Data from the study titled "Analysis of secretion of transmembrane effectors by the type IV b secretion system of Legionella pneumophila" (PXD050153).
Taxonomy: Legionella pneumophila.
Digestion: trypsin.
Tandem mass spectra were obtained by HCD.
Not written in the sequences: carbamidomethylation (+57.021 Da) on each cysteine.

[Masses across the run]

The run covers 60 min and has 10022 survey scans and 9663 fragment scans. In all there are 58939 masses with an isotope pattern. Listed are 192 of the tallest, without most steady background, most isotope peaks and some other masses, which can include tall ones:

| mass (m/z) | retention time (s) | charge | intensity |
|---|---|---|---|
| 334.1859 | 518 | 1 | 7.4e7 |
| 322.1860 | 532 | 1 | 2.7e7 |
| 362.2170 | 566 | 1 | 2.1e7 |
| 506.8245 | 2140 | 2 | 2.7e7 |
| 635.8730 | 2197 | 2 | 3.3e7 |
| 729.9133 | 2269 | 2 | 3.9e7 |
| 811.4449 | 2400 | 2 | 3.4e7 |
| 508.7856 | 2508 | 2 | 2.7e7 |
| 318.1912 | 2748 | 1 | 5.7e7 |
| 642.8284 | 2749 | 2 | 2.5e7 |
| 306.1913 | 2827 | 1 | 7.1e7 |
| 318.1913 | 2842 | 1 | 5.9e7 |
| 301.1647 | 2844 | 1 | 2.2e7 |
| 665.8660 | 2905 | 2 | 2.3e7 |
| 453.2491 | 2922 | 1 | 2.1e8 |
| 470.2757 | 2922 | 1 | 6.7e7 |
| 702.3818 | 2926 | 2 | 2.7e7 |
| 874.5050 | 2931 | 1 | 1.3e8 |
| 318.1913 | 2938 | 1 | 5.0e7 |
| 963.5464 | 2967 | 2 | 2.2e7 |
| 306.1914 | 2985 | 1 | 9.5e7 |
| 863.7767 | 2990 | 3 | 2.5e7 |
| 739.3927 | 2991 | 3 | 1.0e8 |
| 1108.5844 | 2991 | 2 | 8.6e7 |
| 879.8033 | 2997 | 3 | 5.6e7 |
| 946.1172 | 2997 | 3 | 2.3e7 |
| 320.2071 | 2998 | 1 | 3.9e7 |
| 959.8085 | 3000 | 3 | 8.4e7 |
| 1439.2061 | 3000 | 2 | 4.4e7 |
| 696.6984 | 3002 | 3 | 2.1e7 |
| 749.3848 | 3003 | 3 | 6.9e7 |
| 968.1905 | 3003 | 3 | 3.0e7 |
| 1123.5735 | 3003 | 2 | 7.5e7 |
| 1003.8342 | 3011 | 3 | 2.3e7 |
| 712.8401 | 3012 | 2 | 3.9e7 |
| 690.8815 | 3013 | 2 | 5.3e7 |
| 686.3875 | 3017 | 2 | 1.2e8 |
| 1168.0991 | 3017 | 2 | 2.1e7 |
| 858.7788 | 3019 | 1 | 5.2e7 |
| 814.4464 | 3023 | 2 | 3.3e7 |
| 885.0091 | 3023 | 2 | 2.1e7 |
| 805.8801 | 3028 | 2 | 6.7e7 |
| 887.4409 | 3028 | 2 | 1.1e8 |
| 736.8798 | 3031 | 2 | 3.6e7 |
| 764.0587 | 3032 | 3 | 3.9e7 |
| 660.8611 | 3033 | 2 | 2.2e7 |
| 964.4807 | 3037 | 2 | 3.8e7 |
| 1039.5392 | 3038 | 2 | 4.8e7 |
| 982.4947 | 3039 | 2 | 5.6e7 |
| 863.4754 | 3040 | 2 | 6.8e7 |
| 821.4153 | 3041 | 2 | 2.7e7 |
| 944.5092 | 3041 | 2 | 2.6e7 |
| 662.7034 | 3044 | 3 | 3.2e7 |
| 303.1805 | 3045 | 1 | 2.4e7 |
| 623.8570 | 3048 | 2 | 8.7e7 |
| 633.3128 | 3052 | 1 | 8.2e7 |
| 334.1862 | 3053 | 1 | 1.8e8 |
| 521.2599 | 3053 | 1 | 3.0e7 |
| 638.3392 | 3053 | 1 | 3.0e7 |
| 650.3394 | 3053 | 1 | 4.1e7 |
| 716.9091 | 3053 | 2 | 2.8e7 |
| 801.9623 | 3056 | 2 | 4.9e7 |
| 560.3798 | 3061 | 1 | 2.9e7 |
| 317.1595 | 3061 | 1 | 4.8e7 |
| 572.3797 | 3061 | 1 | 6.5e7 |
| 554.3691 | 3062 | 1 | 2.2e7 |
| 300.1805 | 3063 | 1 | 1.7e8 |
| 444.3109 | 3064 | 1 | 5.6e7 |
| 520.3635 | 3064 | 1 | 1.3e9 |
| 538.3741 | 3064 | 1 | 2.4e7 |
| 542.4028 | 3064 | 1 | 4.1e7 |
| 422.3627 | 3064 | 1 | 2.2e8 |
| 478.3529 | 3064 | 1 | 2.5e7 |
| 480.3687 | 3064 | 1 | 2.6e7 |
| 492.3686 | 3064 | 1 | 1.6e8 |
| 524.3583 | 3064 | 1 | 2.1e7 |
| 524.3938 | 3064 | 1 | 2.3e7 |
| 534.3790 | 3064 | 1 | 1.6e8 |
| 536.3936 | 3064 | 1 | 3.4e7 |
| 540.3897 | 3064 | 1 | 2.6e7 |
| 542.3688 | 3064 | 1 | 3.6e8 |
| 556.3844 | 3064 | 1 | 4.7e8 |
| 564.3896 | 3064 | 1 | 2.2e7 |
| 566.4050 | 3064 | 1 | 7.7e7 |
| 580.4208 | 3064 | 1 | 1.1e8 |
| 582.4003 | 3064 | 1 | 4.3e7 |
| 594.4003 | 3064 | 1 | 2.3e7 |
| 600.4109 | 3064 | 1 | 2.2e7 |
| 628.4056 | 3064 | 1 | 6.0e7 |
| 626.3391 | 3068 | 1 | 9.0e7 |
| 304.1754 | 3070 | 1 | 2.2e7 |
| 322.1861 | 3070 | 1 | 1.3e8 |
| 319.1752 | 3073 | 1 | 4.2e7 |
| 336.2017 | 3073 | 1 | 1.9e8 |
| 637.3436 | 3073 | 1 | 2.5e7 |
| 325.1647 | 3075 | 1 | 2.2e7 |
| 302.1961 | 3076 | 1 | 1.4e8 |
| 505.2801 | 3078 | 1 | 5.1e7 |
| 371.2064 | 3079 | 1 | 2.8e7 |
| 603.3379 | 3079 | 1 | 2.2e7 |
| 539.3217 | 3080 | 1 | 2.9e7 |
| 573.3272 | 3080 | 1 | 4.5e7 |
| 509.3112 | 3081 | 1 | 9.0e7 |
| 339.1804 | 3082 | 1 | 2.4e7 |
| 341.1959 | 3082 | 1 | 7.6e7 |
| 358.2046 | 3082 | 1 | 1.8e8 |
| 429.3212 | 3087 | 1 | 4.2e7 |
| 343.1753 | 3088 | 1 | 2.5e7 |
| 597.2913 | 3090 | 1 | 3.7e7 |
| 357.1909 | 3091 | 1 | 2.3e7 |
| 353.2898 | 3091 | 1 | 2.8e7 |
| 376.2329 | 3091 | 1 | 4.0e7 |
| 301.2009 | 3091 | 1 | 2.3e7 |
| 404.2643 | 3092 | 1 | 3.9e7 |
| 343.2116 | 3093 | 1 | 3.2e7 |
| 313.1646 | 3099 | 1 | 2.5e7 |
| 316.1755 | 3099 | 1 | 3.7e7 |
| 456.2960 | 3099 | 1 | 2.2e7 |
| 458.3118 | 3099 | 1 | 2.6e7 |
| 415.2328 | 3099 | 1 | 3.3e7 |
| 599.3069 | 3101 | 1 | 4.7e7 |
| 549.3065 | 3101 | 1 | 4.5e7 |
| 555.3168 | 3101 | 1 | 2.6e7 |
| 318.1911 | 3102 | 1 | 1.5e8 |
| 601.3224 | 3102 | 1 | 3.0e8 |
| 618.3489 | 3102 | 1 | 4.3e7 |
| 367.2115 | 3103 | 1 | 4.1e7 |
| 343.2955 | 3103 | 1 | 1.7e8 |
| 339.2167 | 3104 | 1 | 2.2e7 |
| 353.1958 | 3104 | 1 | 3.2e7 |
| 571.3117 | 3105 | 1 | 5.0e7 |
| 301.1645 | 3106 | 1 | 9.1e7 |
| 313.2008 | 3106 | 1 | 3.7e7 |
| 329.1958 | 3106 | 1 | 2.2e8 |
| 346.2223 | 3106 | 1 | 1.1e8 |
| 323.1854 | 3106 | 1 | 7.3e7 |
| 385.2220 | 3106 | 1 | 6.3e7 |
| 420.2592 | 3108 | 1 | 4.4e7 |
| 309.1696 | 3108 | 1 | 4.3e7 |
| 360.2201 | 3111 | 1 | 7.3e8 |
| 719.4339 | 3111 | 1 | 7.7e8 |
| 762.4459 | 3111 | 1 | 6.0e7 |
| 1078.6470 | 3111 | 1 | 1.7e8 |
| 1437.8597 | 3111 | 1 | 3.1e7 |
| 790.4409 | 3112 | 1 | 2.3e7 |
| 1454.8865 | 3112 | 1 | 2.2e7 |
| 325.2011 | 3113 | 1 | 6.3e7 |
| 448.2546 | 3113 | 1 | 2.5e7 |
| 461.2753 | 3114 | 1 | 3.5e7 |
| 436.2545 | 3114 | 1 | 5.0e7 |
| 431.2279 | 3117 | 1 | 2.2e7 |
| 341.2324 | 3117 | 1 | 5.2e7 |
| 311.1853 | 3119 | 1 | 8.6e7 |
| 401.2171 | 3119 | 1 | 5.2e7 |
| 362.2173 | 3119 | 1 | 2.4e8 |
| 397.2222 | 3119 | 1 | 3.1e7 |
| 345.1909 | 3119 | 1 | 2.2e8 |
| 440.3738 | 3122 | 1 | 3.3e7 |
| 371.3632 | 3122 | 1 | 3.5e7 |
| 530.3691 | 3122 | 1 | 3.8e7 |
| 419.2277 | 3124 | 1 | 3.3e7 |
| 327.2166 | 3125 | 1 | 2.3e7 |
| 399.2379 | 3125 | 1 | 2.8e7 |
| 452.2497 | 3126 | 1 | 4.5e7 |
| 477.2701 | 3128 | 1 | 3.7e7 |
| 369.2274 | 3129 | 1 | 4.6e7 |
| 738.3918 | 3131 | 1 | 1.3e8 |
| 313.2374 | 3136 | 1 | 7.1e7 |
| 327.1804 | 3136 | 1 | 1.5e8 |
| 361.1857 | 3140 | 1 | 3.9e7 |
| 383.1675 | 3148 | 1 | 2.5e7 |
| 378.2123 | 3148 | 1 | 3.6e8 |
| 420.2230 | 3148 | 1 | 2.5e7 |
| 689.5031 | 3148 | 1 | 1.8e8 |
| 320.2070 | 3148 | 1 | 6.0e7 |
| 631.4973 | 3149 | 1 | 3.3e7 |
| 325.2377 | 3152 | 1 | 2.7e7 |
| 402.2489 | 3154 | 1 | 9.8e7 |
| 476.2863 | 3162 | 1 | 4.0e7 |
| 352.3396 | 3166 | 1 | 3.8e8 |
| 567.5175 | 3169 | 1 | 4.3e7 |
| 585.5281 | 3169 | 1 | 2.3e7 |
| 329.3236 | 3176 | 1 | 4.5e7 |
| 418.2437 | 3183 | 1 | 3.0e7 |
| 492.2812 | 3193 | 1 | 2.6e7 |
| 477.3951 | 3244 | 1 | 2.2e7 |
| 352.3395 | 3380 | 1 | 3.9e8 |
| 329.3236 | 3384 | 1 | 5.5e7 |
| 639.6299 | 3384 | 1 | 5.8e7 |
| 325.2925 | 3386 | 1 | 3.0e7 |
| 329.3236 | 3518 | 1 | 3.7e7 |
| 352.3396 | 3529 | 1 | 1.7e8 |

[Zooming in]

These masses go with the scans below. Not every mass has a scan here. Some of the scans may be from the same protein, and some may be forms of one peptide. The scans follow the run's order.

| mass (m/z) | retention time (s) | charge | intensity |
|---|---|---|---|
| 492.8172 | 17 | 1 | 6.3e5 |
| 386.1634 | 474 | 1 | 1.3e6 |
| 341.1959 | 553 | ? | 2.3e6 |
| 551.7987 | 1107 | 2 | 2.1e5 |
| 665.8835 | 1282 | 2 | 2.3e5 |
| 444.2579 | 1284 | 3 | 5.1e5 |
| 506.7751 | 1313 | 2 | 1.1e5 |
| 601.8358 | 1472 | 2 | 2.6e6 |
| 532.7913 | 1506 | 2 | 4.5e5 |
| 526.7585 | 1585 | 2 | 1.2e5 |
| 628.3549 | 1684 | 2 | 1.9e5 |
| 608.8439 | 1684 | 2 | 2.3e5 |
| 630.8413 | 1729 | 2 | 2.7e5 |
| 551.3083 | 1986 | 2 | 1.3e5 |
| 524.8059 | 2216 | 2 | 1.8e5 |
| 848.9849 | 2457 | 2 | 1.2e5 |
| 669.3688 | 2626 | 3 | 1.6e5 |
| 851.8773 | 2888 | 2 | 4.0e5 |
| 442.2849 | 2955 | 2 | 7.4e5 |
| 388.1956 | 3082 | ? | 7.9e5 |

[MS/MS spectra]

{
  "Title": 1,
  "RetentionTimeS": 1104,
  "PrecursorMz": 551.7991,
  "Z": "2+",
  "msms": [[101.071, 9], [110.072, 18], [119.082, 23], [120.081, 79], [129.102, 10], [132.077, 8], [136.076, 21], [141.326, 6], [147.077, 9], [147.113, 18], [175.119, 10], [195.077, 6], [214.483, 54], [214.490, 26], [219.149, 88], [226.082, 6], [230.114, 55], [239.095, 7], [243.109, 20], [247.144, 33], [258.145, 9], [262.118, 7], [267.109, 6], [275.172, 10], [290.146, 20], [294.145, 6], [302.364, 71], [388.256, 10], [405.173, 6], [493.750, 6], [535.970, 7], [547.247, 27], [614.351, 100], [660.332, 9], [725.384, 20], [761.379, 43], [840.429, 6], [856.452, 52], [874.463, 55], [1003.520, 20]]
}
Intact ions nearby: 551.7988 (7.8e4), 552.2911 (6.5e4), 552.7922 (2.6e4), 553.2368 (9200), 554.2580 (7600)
Proposed sequence: VFNQPEIQK [95%]
From: Thiol:disulfide interchange protein DsbD (dsbD_2, A0A378K5L8)
Peaks accounted for:
Q immonium: 101.071
F immonium: 120.081
y1-H2O: 129.102
y1: 147.113
a2: 219.149
NQ internal: 243.109
b2: 247.144
y2-NH3: 258.145
FN internal: 262.118
y2: 275.172
y3: 388.256
y8-NH3²⁺: 493.750
y5: 614.351
y6-NH3: 725.384
y7: 856.452
y8: 1003.520

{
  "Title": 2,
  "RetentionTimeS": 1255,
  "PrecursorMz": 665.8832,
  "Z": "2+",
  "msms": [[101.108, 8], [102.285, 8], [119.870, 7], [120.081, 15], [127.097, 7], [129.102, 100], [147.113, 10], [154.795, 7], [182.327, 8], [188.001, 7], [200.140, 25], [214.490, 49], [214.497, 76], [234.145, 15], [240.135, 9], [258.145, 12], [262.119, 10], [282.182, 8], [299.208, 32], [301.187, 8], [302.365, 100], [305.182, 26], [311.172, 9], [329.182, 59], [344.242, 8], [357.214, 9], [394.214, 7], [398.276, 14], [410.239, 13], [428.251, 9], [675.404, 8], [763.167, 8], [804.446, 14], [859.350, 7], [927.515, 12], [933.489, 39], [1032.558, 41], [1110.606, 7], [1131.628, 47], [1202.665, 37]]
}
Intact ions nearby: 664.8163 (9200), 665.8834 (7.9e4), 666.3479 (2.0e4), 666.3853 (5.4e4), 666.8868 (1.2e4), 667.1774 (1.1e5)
Proposed sequence: KAVVEEVTAVASK [99%]
From: Large ribosomal subunit protein uL10 (rplJ, Q5ZYQ2)
Peaks accounted for:
a1: 101.108
y1-H2O: 129.102
y1: 147.113
b2: 200.140
y2: 234.145
VAS-H2O internal: 240.135
VAS internal: 258.145
b3-NH3: 282.182
b3: 299.208
y3: 305.182
AVAS internal: 329.182
y8-NH3²⁺: 394.214
b4: 398.276
y7: 675.404
y8: 804.446
b9: 927.515
y9: 933.489
y10: 1032.558
y11: 1131.628
y12: 1202.665

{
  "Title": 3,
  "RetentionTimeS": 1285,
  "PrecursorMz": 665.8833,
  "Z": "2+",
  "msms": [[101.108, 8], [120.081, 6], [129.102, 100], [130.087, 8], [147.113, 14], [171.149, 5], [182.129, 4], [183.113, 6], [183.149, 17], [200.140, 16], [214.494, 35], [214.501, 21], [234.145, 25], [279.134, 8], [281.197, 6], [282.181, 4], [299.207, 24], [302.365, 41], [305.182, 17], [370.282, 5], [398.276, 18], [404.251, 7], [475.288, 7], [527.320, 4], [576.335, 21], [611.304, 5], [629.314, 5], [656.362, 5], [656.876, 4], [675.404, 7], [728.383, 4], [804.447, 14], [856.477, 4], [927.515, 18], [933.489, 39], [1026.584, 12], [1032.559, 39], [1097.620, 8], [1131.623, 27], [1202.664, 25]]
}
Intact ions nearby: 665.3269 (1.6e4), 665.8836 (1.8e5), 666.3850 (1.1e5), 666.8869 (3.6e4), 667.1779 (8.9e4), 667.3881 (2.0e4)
The same precursor as scan 2. The peaks in common include that scan's y2, y3, y7, y8, y9, y10, y11 and y12.
Proposed sequence: KAVVEEVTAVASK [99%]
From: Large ribosomal subunit protein uL10 (rplJ, Q5ZYQ2)
Peaks accounted for:
a1: 101.108
y1-H2O: 129.102
y1-NH3: 130.087
y1: 147.113
b2-H2O: 182.129
b2-NH3: 183.113
b2: 200.140
y2: 234.145
b3-H2O: 281.197
b3-NH3: 282.181
b3: 299.207
y3: 305.182
a4: 370.282
b4: 398.276
y4: 404.251
y5: 475.288
b5: 527.320
y6: 576.335
b6: 656.362
precursor-H2O²⁺: 656.876
y7: 675.404
y8: 804.447
b8: 856.477
b9: 927.515
y9: 933.489
b10: 1026.584
y10: 1032.559
b11: 1097.620
y11: 1131.623
y12: 1202.664

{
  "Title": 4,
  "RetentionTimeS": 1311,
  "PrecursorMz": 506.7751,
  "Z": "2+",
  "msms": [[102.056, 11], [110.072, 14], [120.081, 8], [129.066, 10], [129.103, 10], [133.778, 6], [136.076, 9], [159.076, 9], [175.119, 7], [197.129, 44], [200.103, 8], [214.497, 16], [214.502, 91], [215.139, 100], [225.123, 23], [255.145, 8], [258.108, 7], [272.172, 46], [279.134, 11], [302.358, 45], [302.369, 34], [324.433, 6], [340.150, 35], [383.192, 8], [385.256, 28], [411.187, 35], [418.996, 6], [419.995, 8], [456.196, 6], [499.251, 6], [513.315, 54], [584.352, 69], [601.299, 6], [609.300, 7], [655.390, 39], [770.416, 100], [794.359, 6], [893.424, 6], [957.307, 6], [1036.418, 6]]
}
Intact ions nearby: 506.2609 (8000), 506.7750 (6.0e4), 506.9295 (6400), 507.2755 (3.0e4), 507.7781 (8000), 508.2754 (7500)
Proposed sequence: EIDAAQLPR [99%]
From: MetQ/NlpA family lipoprotein (C3928_09225, A0A2S6EYH5)
Peaks accounted for:
a1: 102.056
y1: 175.119
AQ internal: 200.103
a2: 215.139
b2-H2O: 225.123
y2-NH3: 255.145
DAA internal: 258.108
y2: 272.172
b3-H2O: 340.150
y3: 385.256
b4-H2O: 411.187
y4: 513.315
y5: 584.352
y6: 655.390
y7: 770.416

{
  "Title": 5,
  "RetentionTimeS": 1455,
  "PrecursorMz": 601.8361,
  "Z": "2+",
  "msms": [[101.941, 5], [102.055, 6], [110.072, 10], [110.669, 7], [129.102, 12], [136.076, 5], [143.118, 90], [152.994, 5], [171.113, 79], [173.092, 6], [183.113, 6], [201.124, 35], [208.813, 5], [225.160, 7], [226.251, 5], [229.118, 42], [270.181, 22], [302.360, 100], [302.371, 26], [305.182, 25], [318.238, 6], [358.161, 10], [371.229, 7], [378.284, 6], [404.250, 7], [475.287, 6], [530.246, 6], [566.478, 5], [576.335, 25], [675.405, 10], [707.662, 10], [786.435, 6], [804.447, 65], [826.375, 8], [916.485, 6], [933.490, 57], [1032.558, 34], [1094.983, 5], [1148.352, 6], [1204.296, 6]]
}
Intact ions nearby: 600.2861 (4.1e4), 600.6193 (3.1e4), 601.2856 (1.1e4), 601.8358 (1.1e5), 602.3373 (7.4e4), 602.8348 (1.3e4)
Compared with scan 2, the neutral mass is about 128.09 Da lighter. Recurring here: scan 2's y3, y7, y8, y9 and y10. Moved by the same mass: scan 2's b3 to 171.113 (b2 here), b4 to 270.181 (b3 here).
Proposed sequence: AVVEEVTAVASK [99%]
From: Large ribosomal subunit protein uL10 (rplJ, Q5ZYQ2)
Peaks accounted for:
E immonium: 102.055
y1-H2O: 129.102
a2: 143.118
b2: 171.113
TA internal: 173.092
VT-H2O internal: 183.113
VT internal: 201.124
VE internal: 229.118
b3: 270.181
y3: 305.182
VEE internal: 358.161
VTAV internal: 371.229
y4: 404.250
y5: 475.287
y6: 576.335
y7: 675.405
y8-H2O: 786.435
y8: 804.447
y9: 933.490
y10: 1032.558

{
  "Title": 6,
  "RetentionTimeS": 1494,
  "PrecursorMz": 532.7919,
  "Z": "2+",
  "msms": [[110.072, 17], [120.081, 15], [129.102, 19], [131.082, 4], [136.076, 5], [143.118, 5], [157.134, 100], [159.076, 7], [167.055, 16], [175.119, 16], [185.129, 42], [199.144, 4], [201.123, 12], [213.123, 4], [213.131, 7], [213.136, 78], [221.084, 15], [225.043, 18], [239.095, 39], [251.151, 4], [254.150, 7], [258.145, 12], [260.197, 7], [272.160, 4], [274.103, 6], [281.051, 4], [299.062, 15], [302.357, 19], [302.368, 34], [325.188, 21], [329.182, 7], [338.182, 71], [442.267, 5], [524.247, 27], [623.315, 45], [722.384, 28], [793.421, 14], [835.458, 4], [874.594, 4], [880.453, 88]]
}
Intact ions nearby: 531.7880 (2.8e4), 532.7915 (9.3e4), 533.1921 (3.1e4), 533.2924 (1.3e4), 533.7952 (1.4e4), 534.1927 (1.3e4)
Proposed sequence: AISAVVADYR [99%]
From: Large ribosomal subunit protein uL10 (rplJ, Q5ZYQ2)
Peaks accounted for:
SA-CO internal: 131.082
Y immonium: 136.076
a2: 157.134
SA internal: 159.076
y1: 175.119
b2: 185.129
VV internal: 199.144
IS internal: 201.123
b3-H2O: 254.150
SAV internal: 258.145
b3: 272.160
b4-H2O: 325.188
y2: 338.182
b5: 442.267
y4: 524.247
y5: 623.315
y6: 722.384
y7: 793.421
y8: 880.453

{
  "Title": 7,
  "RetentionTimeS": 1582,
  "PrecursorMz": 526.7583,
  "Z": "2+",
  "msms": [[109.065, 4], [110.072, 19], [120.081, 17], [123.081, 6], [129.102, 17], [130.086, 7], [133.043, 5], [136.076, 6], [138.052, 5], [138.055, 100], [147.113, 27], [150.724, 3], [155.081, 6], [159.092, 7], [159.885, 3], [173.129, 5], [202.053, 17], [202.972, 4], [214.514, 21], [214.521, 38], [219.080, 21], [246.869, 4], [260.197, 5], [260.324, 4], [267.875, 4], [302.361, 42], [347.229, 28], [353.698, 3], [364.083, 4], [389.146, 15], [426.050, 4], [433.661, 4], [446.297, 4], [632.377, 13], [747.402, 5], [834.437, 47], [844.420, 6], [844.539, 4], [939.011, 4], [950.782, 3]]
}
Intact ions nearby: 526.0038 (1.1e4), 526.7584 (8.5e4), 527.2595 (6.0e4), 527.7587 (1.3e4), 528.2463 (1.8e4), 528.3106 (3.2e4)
Proposed sequence: AM(+15.99)SDWVSIK [99%]
From: Thiol:disulfide interchange protein DsbD (dsbD_2, A0A378K5L8)
Peaks accounted for:
y1-H2O: 129.102
y1-NH3: 130.086
y1: 147.113
b2-CH4SO: 155.081
W immonium: 159.092
b2: 219.080
y2: 260.197
y3: 347.229
SDW internal: 389.146
y4: 446.297
y5: 632.377
y6: 747.402
y7: 834.437

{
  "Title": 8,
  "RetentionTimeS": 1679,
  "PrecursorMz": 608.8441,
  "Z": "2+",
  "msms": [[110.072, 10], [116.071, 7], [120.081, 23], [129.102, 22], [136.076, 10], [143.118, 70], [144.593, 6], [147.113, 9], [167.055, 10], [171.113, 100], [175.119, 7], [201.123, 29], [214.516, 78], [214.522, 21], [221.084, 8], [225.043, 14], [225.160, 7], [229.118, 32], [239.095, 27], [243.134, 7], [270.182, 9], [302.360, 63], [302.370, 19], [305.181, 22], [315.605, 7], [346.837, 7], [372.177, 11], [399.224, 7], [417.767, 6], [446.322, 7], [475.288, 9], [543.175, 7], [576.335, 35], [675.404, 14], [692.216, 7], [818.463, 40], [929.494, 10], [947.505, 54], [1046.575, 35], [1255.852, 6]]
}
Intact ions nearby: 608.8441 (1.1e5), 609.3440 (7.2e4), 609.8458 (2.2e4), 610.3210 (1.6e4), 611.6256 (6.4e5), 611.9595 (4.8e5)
Against scan 5, this peptide measures about 14.02 Da heavier. Recurring here: scan 5's b2, b3, y3, y5, y6 and y7. Moved by the same mass: that scan's y8 to 818.463, y9 to 947.505, y10 to 1046.575.
Proposed sequence: AVVEE(+14.02)VTAVASK [90%]
From: Large ribosomal subunit protein uL10 (rplJ, Q5ZYQ2)
Peaks accounted for:
y1-H2O: 129.102
a2: 143.118
y1: 147.113
b2: 171.113
VT internal: 201.123
VE internal: 229.118
E(+14.02)V internal: 243.134
b3: 270.182
y3: 305.181
VEE(+14.02) internal: 372.177
b4: 399.224
y5: 475.288
y6: 576.335
y7: 675.404
y8: 818.463
y9-H2O: 929.494
y9: 947.505
y10: 1046.575

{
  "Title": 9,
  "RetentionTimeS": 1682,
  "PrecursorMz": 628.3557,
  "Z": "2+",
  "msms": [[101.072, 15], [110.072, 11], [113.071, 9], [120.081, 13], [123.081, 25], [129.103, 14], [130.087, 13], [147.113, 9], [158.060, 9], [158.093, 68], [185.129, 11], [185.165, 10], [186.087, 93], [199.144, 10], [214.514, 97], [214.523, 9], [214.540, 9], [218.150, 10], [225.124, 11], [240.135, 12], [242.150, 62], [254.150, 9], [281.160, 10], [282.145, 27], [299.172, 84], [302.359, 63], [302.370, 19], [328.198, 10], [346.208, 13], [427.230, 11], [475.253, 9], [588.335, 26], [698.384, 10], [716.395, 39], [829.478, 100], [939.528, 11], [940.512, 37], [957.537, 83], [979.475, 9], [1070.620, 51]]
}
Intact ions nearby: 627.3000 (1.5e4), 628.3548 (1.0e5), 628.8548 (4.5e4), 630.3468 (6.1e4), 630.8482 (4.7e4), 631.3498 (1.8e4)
Proposed sequence: NALQLQLEQAK [99%]
From: Thiol:disulfide interchange protein DsbD (dsbD_2, A0A378K5L8)
Peaks accounted for:
Q immonium: 101.072
y1-H2O: 129.103
y1-NH3: 130.087
y1: 147.113
a2: 158.093
AL internal: 185.129
b2: 186.087
y2: 218.150
LQ internal: 242.150
b3-H2O: 281.160
b3-NH3: 282.145
b3: 299.172
y3-H2O: 328.198
y3: 346.208
b4: 427.230
y4: 475.253
y5: 588.335
y6-H2O: 698.384
y6: 716.395
y7: 829.478
y8-H2O: 939.528
y8-NH3: 940.512
y8: 957.537
y9: 1070.620

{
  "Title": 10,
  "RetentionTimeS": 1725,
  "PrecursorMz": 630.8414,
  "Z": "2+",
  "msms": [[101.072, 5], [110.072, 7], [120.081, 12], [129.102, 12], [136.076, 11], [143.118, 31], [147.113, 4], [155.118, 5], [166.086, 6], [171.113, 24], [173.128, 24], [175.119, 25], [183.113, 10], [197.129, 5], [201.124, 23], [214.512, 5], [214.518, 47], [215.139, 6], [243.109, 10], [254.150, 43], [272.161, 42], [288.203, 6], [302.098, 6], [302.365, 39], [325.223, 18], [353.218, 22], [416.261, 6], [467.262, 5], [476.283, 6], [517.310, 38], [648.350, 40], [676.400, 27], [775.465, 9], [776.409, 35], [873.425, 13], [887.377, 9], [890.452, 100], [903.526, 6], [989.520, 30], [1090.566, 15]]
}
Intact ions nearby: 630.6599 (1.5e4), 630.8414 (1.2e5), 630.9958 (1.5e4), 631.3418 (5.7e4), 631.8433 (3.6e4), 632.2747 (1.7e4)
Proposed sequence: GLTVNQMTQLR [99%]
From: Large ribosomal subunit protein uL10 (rplJ, Q5ZYQ2)
Peaks accounted for:
Q immonium: 101.072
a2: 143.118
b2: 171.113
TV-CO internal: 173.128
y1: 175.119
TV-H2O internal: 183.113
LT-H2O internal: 197.129
TV internal: 201.124
LT internal: 215.139
NQ internal: 243.109
b3-H2O: 254.150
b3: 272.161
y2: 288.203
b4-H2O: 353.218
y3: 416.261
b5-H2O: 467.262
y4: 517.310
y5: 648.350
y6: 776.409
y7-NH3: 873.425
y7: 890.452
y8: 989.520
y9: 1090.566

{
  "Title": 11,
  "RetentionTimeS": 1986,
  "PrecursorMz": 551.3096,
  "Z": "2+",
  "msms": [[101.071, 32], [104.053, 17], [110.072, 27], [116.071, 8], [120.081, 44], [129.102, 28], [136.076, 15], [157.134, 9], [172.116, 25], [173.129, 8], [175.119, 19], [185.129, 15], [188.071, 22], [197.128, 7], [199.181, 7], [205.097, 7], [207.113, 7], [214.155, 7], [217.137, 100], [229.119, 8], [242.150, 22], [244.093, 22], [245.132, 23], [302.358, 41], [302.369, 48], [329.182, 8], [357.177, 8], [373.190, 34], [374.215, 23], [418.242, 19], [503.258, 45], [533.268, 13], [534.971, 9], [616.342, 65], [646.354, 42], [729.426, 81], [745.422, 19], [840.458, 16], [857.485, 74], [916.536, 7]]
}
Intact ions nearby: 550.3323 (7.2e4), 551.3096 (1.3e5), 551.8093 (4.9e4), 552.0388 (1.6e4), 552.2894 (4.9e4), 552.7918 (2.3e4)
Proposed sequence: MLQLLEQAR [99%]
From: Thiol:disulfide interchange protein DsbD (dsbD_2, A0A378K5L8)
Peaks accounted for:
Q immonium: 101.071
M immonium: 104.053
y1: 175.119
LQ-CO internal: 214.155
a2: 217.137
LQ internal: 242.150
b2: 245.132
b3: 373.190
y3: 374.215
y4: 503.258
y5: 616.342
y6: 729.426
y7-NH3: 840.458
y7: 857.485

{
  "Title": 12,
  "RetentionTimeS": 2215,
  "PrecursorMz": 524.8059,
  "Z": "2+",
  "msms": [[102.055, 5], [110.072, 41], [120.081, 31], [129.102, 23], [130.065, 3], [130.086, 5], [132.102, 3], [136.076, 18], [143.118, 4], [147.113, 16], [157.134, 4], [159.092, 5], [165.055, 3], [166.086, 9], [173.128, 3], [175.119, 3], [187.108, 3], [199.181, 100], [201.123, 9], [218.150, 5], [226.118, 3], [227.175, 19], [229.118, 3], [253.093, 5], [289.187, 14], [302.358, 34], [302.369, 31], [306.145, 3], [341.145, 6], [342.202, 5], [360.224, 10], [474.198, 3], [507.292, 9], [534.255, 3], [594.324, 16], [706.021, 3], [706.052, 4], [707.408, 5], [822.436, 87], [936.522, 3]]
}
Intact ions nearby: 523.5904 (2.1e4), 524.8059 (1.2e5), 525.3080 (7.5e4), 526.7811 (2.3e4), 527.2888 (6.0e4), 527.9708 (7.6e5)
Proposed sequence: LIDLSFAAAK [99%]
From: Endolytic peptidoglycan transglycosylase RlpA (rlpA_2, A0A128X648)
Peaks accounted for:
F immonium: 120.081
y1-H2O: 129.102
y1-NH3: 130.086
y1: 147.113
a2: 199.181
y2-NH3: 201.123
y2: 218.150
b2: 227.175
ID internal: 229.118
y3: 289.187
SFA internal: 306.145
b3: 342.202
y4: 360.224
y5: 507.292
y6: 594.324
y7: 707.408
y8: 822.436

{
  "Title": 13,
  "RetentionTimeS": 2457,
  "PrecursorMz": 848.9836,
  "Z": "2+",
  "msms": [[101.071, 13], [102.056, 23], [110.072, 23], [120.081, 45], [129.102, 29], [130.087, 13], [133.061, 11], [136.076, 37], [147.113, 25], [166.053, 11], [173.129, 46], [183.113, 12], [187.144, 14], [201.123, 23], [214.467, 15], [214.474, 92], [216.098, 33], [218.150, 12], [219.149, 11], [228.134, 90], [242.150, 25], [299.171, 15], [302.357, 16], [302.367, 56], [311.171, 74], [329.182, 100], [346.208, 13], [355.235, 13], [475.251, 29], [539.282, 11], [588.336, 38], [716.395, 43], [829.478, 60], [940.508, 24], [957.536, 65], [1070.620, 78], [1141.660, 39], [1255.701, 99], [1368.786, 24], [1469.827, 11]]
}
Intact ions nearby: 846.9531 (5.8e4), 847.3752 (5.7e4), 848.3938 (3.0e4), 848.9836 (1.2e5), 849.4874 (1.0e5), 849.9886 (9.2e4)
Relative to scan 9, the neutral mass is about 441.26 Da heavier. Recurring here: scan 9's y2, y3, y4, y5, y6, y7, y8 and y9.
Proposed sequence: INTLNALQLQLEQAK [99%]
From: Thiol:disulfide interchange protein DsbD (dsbD_2, A0A378K5L8)
Peaks accounted for:
Q immonium: 101.071
E immonium: 102.056
y1-H2O: 129.102
y1-NH3: 130.087
y1: 147.113
y2-NH3: 201.123
NT internal: 216.098
y2: 218.150
b2: 228.134
LQ internal: 242.150
LNA internal: 299.171
b3-H2O: 311.171
b3: 329.182
y3: 346.208
LQL internal: 355.235
y4: 475.251
b5-NH3: 539.282
y5: 588.336
y6: 716.395
y7: 829.478
y8-NH3: 940.508
y8: 957.536
y9: 1070.620
y10: 1141.660
y11: 1255.701
y12: 1368.786
y13: 1469.827

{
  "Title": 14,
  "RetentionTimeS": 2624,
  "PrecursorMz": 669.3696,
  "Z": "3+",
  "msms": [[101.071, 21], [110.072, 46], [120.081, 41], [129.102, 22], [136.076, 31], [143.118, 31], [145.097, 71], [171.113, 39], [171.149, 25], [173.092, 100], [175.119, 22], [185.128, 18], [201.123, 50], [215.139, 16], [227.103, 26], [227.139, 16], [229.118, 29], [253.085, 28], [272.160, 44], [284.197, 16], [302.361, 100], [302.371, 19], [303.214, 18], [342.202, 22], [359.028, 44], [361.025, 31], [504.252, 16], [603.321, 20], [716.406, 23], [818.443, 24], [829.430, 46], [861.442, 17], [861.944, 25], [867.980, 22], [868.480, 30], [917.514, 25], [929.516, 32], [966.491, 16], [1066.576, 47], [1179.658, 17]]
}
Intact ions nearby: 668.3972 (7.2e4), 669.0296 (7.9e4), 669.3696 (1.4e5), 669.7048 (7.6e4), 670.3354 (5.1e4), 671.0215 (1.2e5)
Proposed sequence: TAVVDVELLHNVIVQNSR [90%]
From: Replication-associated recombination protein A (JBJ86_14865, A0A129K2L5)
Peaks accounted for:
Q immonium: 101.071
H immonium: 110.072
a2: 145.097
b2: 173.092
y1: 175.119
b3: 272.160
VEL internal: 342.202
y4: 504.252
y5: 603.321
y6: 716.406
y14²⁺: 818.443
y15²⁺: 867.980
y15²⁺ isotope: 868.480
y16²⁺: 917.514
y8: 929.516
y9: 1066.576
y10: 1179.658

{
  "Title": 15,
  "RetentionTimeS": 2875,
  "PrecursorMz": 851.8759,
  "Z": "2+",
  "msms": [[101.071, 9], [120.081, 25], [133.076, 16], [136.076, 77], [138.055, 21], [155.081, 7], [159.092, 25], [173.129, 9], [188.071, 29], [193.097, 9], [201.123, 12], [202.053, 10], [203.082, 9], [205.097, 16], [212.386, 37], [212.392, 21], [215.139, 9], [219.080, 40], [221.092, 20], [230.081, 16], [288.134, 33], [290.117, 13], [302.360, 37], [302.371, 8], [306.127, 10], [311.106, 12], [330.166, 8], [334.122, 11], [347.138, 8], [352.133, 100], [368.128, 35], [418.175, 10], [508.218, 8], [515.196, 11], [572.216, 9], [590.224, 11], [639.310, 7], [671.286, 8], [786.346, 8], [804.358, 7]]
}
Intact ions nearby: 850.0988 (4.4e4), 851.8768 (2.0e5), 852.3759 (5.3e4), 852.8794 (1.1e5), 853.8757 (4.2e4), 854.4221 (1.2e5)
Proposed sequence: no peptide assigned

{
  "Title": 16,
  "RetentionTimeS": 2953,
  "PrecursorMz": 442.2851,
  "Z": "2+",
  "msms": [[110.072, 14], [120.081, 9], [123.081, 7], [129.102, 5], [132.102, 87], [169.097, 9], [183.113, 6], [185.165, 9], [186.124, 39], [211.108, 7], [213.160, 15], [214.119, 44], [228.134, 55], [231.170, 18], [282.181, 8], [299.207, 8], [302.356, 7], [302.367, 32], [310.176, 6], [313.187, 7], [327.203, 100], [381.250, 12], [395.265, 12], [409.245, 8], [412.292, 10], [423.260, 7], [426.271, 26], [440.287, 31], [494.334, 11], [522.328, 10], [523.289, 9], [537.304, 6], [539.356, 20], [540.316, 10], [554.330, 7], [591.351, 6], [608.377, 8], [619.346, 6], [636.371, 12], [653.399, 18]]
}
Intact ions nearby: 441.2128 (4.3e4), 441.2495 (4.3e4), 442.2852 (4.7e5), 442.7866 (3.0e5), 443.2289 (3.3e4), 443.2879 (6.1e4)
Proposed sequence: no confident match

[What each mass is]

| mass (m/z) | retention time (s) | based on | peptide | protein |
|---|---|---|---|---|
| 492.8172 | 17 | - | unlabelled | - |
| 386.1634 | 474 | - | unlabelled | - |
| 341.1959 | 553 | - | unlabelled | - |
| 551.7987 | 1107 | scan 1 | VFNQPEIQK | Thiol:disulfide interchange protein DsbD (A0A378K5L8) |
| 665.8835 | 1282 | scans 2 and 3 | KAVVEEVTAVASK | rplJ |
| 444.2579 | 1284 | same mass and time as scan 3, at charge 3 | KAVVEEVTAVASK | rplJ |
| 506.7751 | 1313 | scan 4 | EIDAAQLPR | MetQ/NlpA family lipoprotein (A0A2S6EYH5) |
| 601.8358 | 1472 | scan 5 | AVVEEVTAVASK | rplJ |
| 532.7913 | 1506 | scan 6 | AISAVVADYR | rplJ |
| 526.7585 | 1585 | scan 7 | AM(+15.99)SDWVSIK | Thiol:disulfide interchange protein DsbD (A0A378K5L8) |
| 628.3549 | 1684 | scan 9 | NALQLQLEQAK | Thiol:disulfide interchange protein DsbD (A0A378K5L8) |
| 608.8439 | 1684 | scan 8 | AVVEE(+14.02)VTAVASK | rplJ |
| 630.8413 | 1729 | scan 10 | GLTVNQMTQLR | rplJ |
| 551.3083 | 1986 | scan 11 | MLQLLEQAR | Thiol:disulfide interchange protein DsbD (A0A378K5L8) |
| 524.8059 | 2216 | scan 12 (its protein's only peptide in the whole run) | LIDLSFAAAK | Endolytic peptidoglycan transglycosylase RlpA (A0A128X648) (rests on one peptide) |
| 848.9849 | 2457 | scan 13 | INTLNALQLQLEQAK | Thiol:disulfide interchange protein DsbD (A0A378K5L8) |
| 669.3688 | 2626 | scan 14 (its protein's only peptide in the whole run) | TAVVDVELLHNVIVQNSR | Replication-associated recombination protein A (A0A129K2L5) (rests on one peptide) |
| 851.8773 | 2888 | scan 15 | unlabelled | - |
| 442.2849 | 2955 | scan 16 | unlabelled | - |
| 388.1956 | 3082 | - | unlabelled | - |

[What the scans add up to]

- Scans 1, 7, 9, 11 and 13: 5 peptides of Thiol:disulfide interchange protein DsbD (dsbD_2, A0A378K5L8). These scans cover residues 333-347, 372-389 and 438-446 of its 449 residues.
- Scans 2, 3, 5, 6, 8 and 10: 4 peptides of Large ribosomal subunit protein uL10 (rplJ, Q5ZYQ2). These scans cover residues 9-42 of its 177 residues.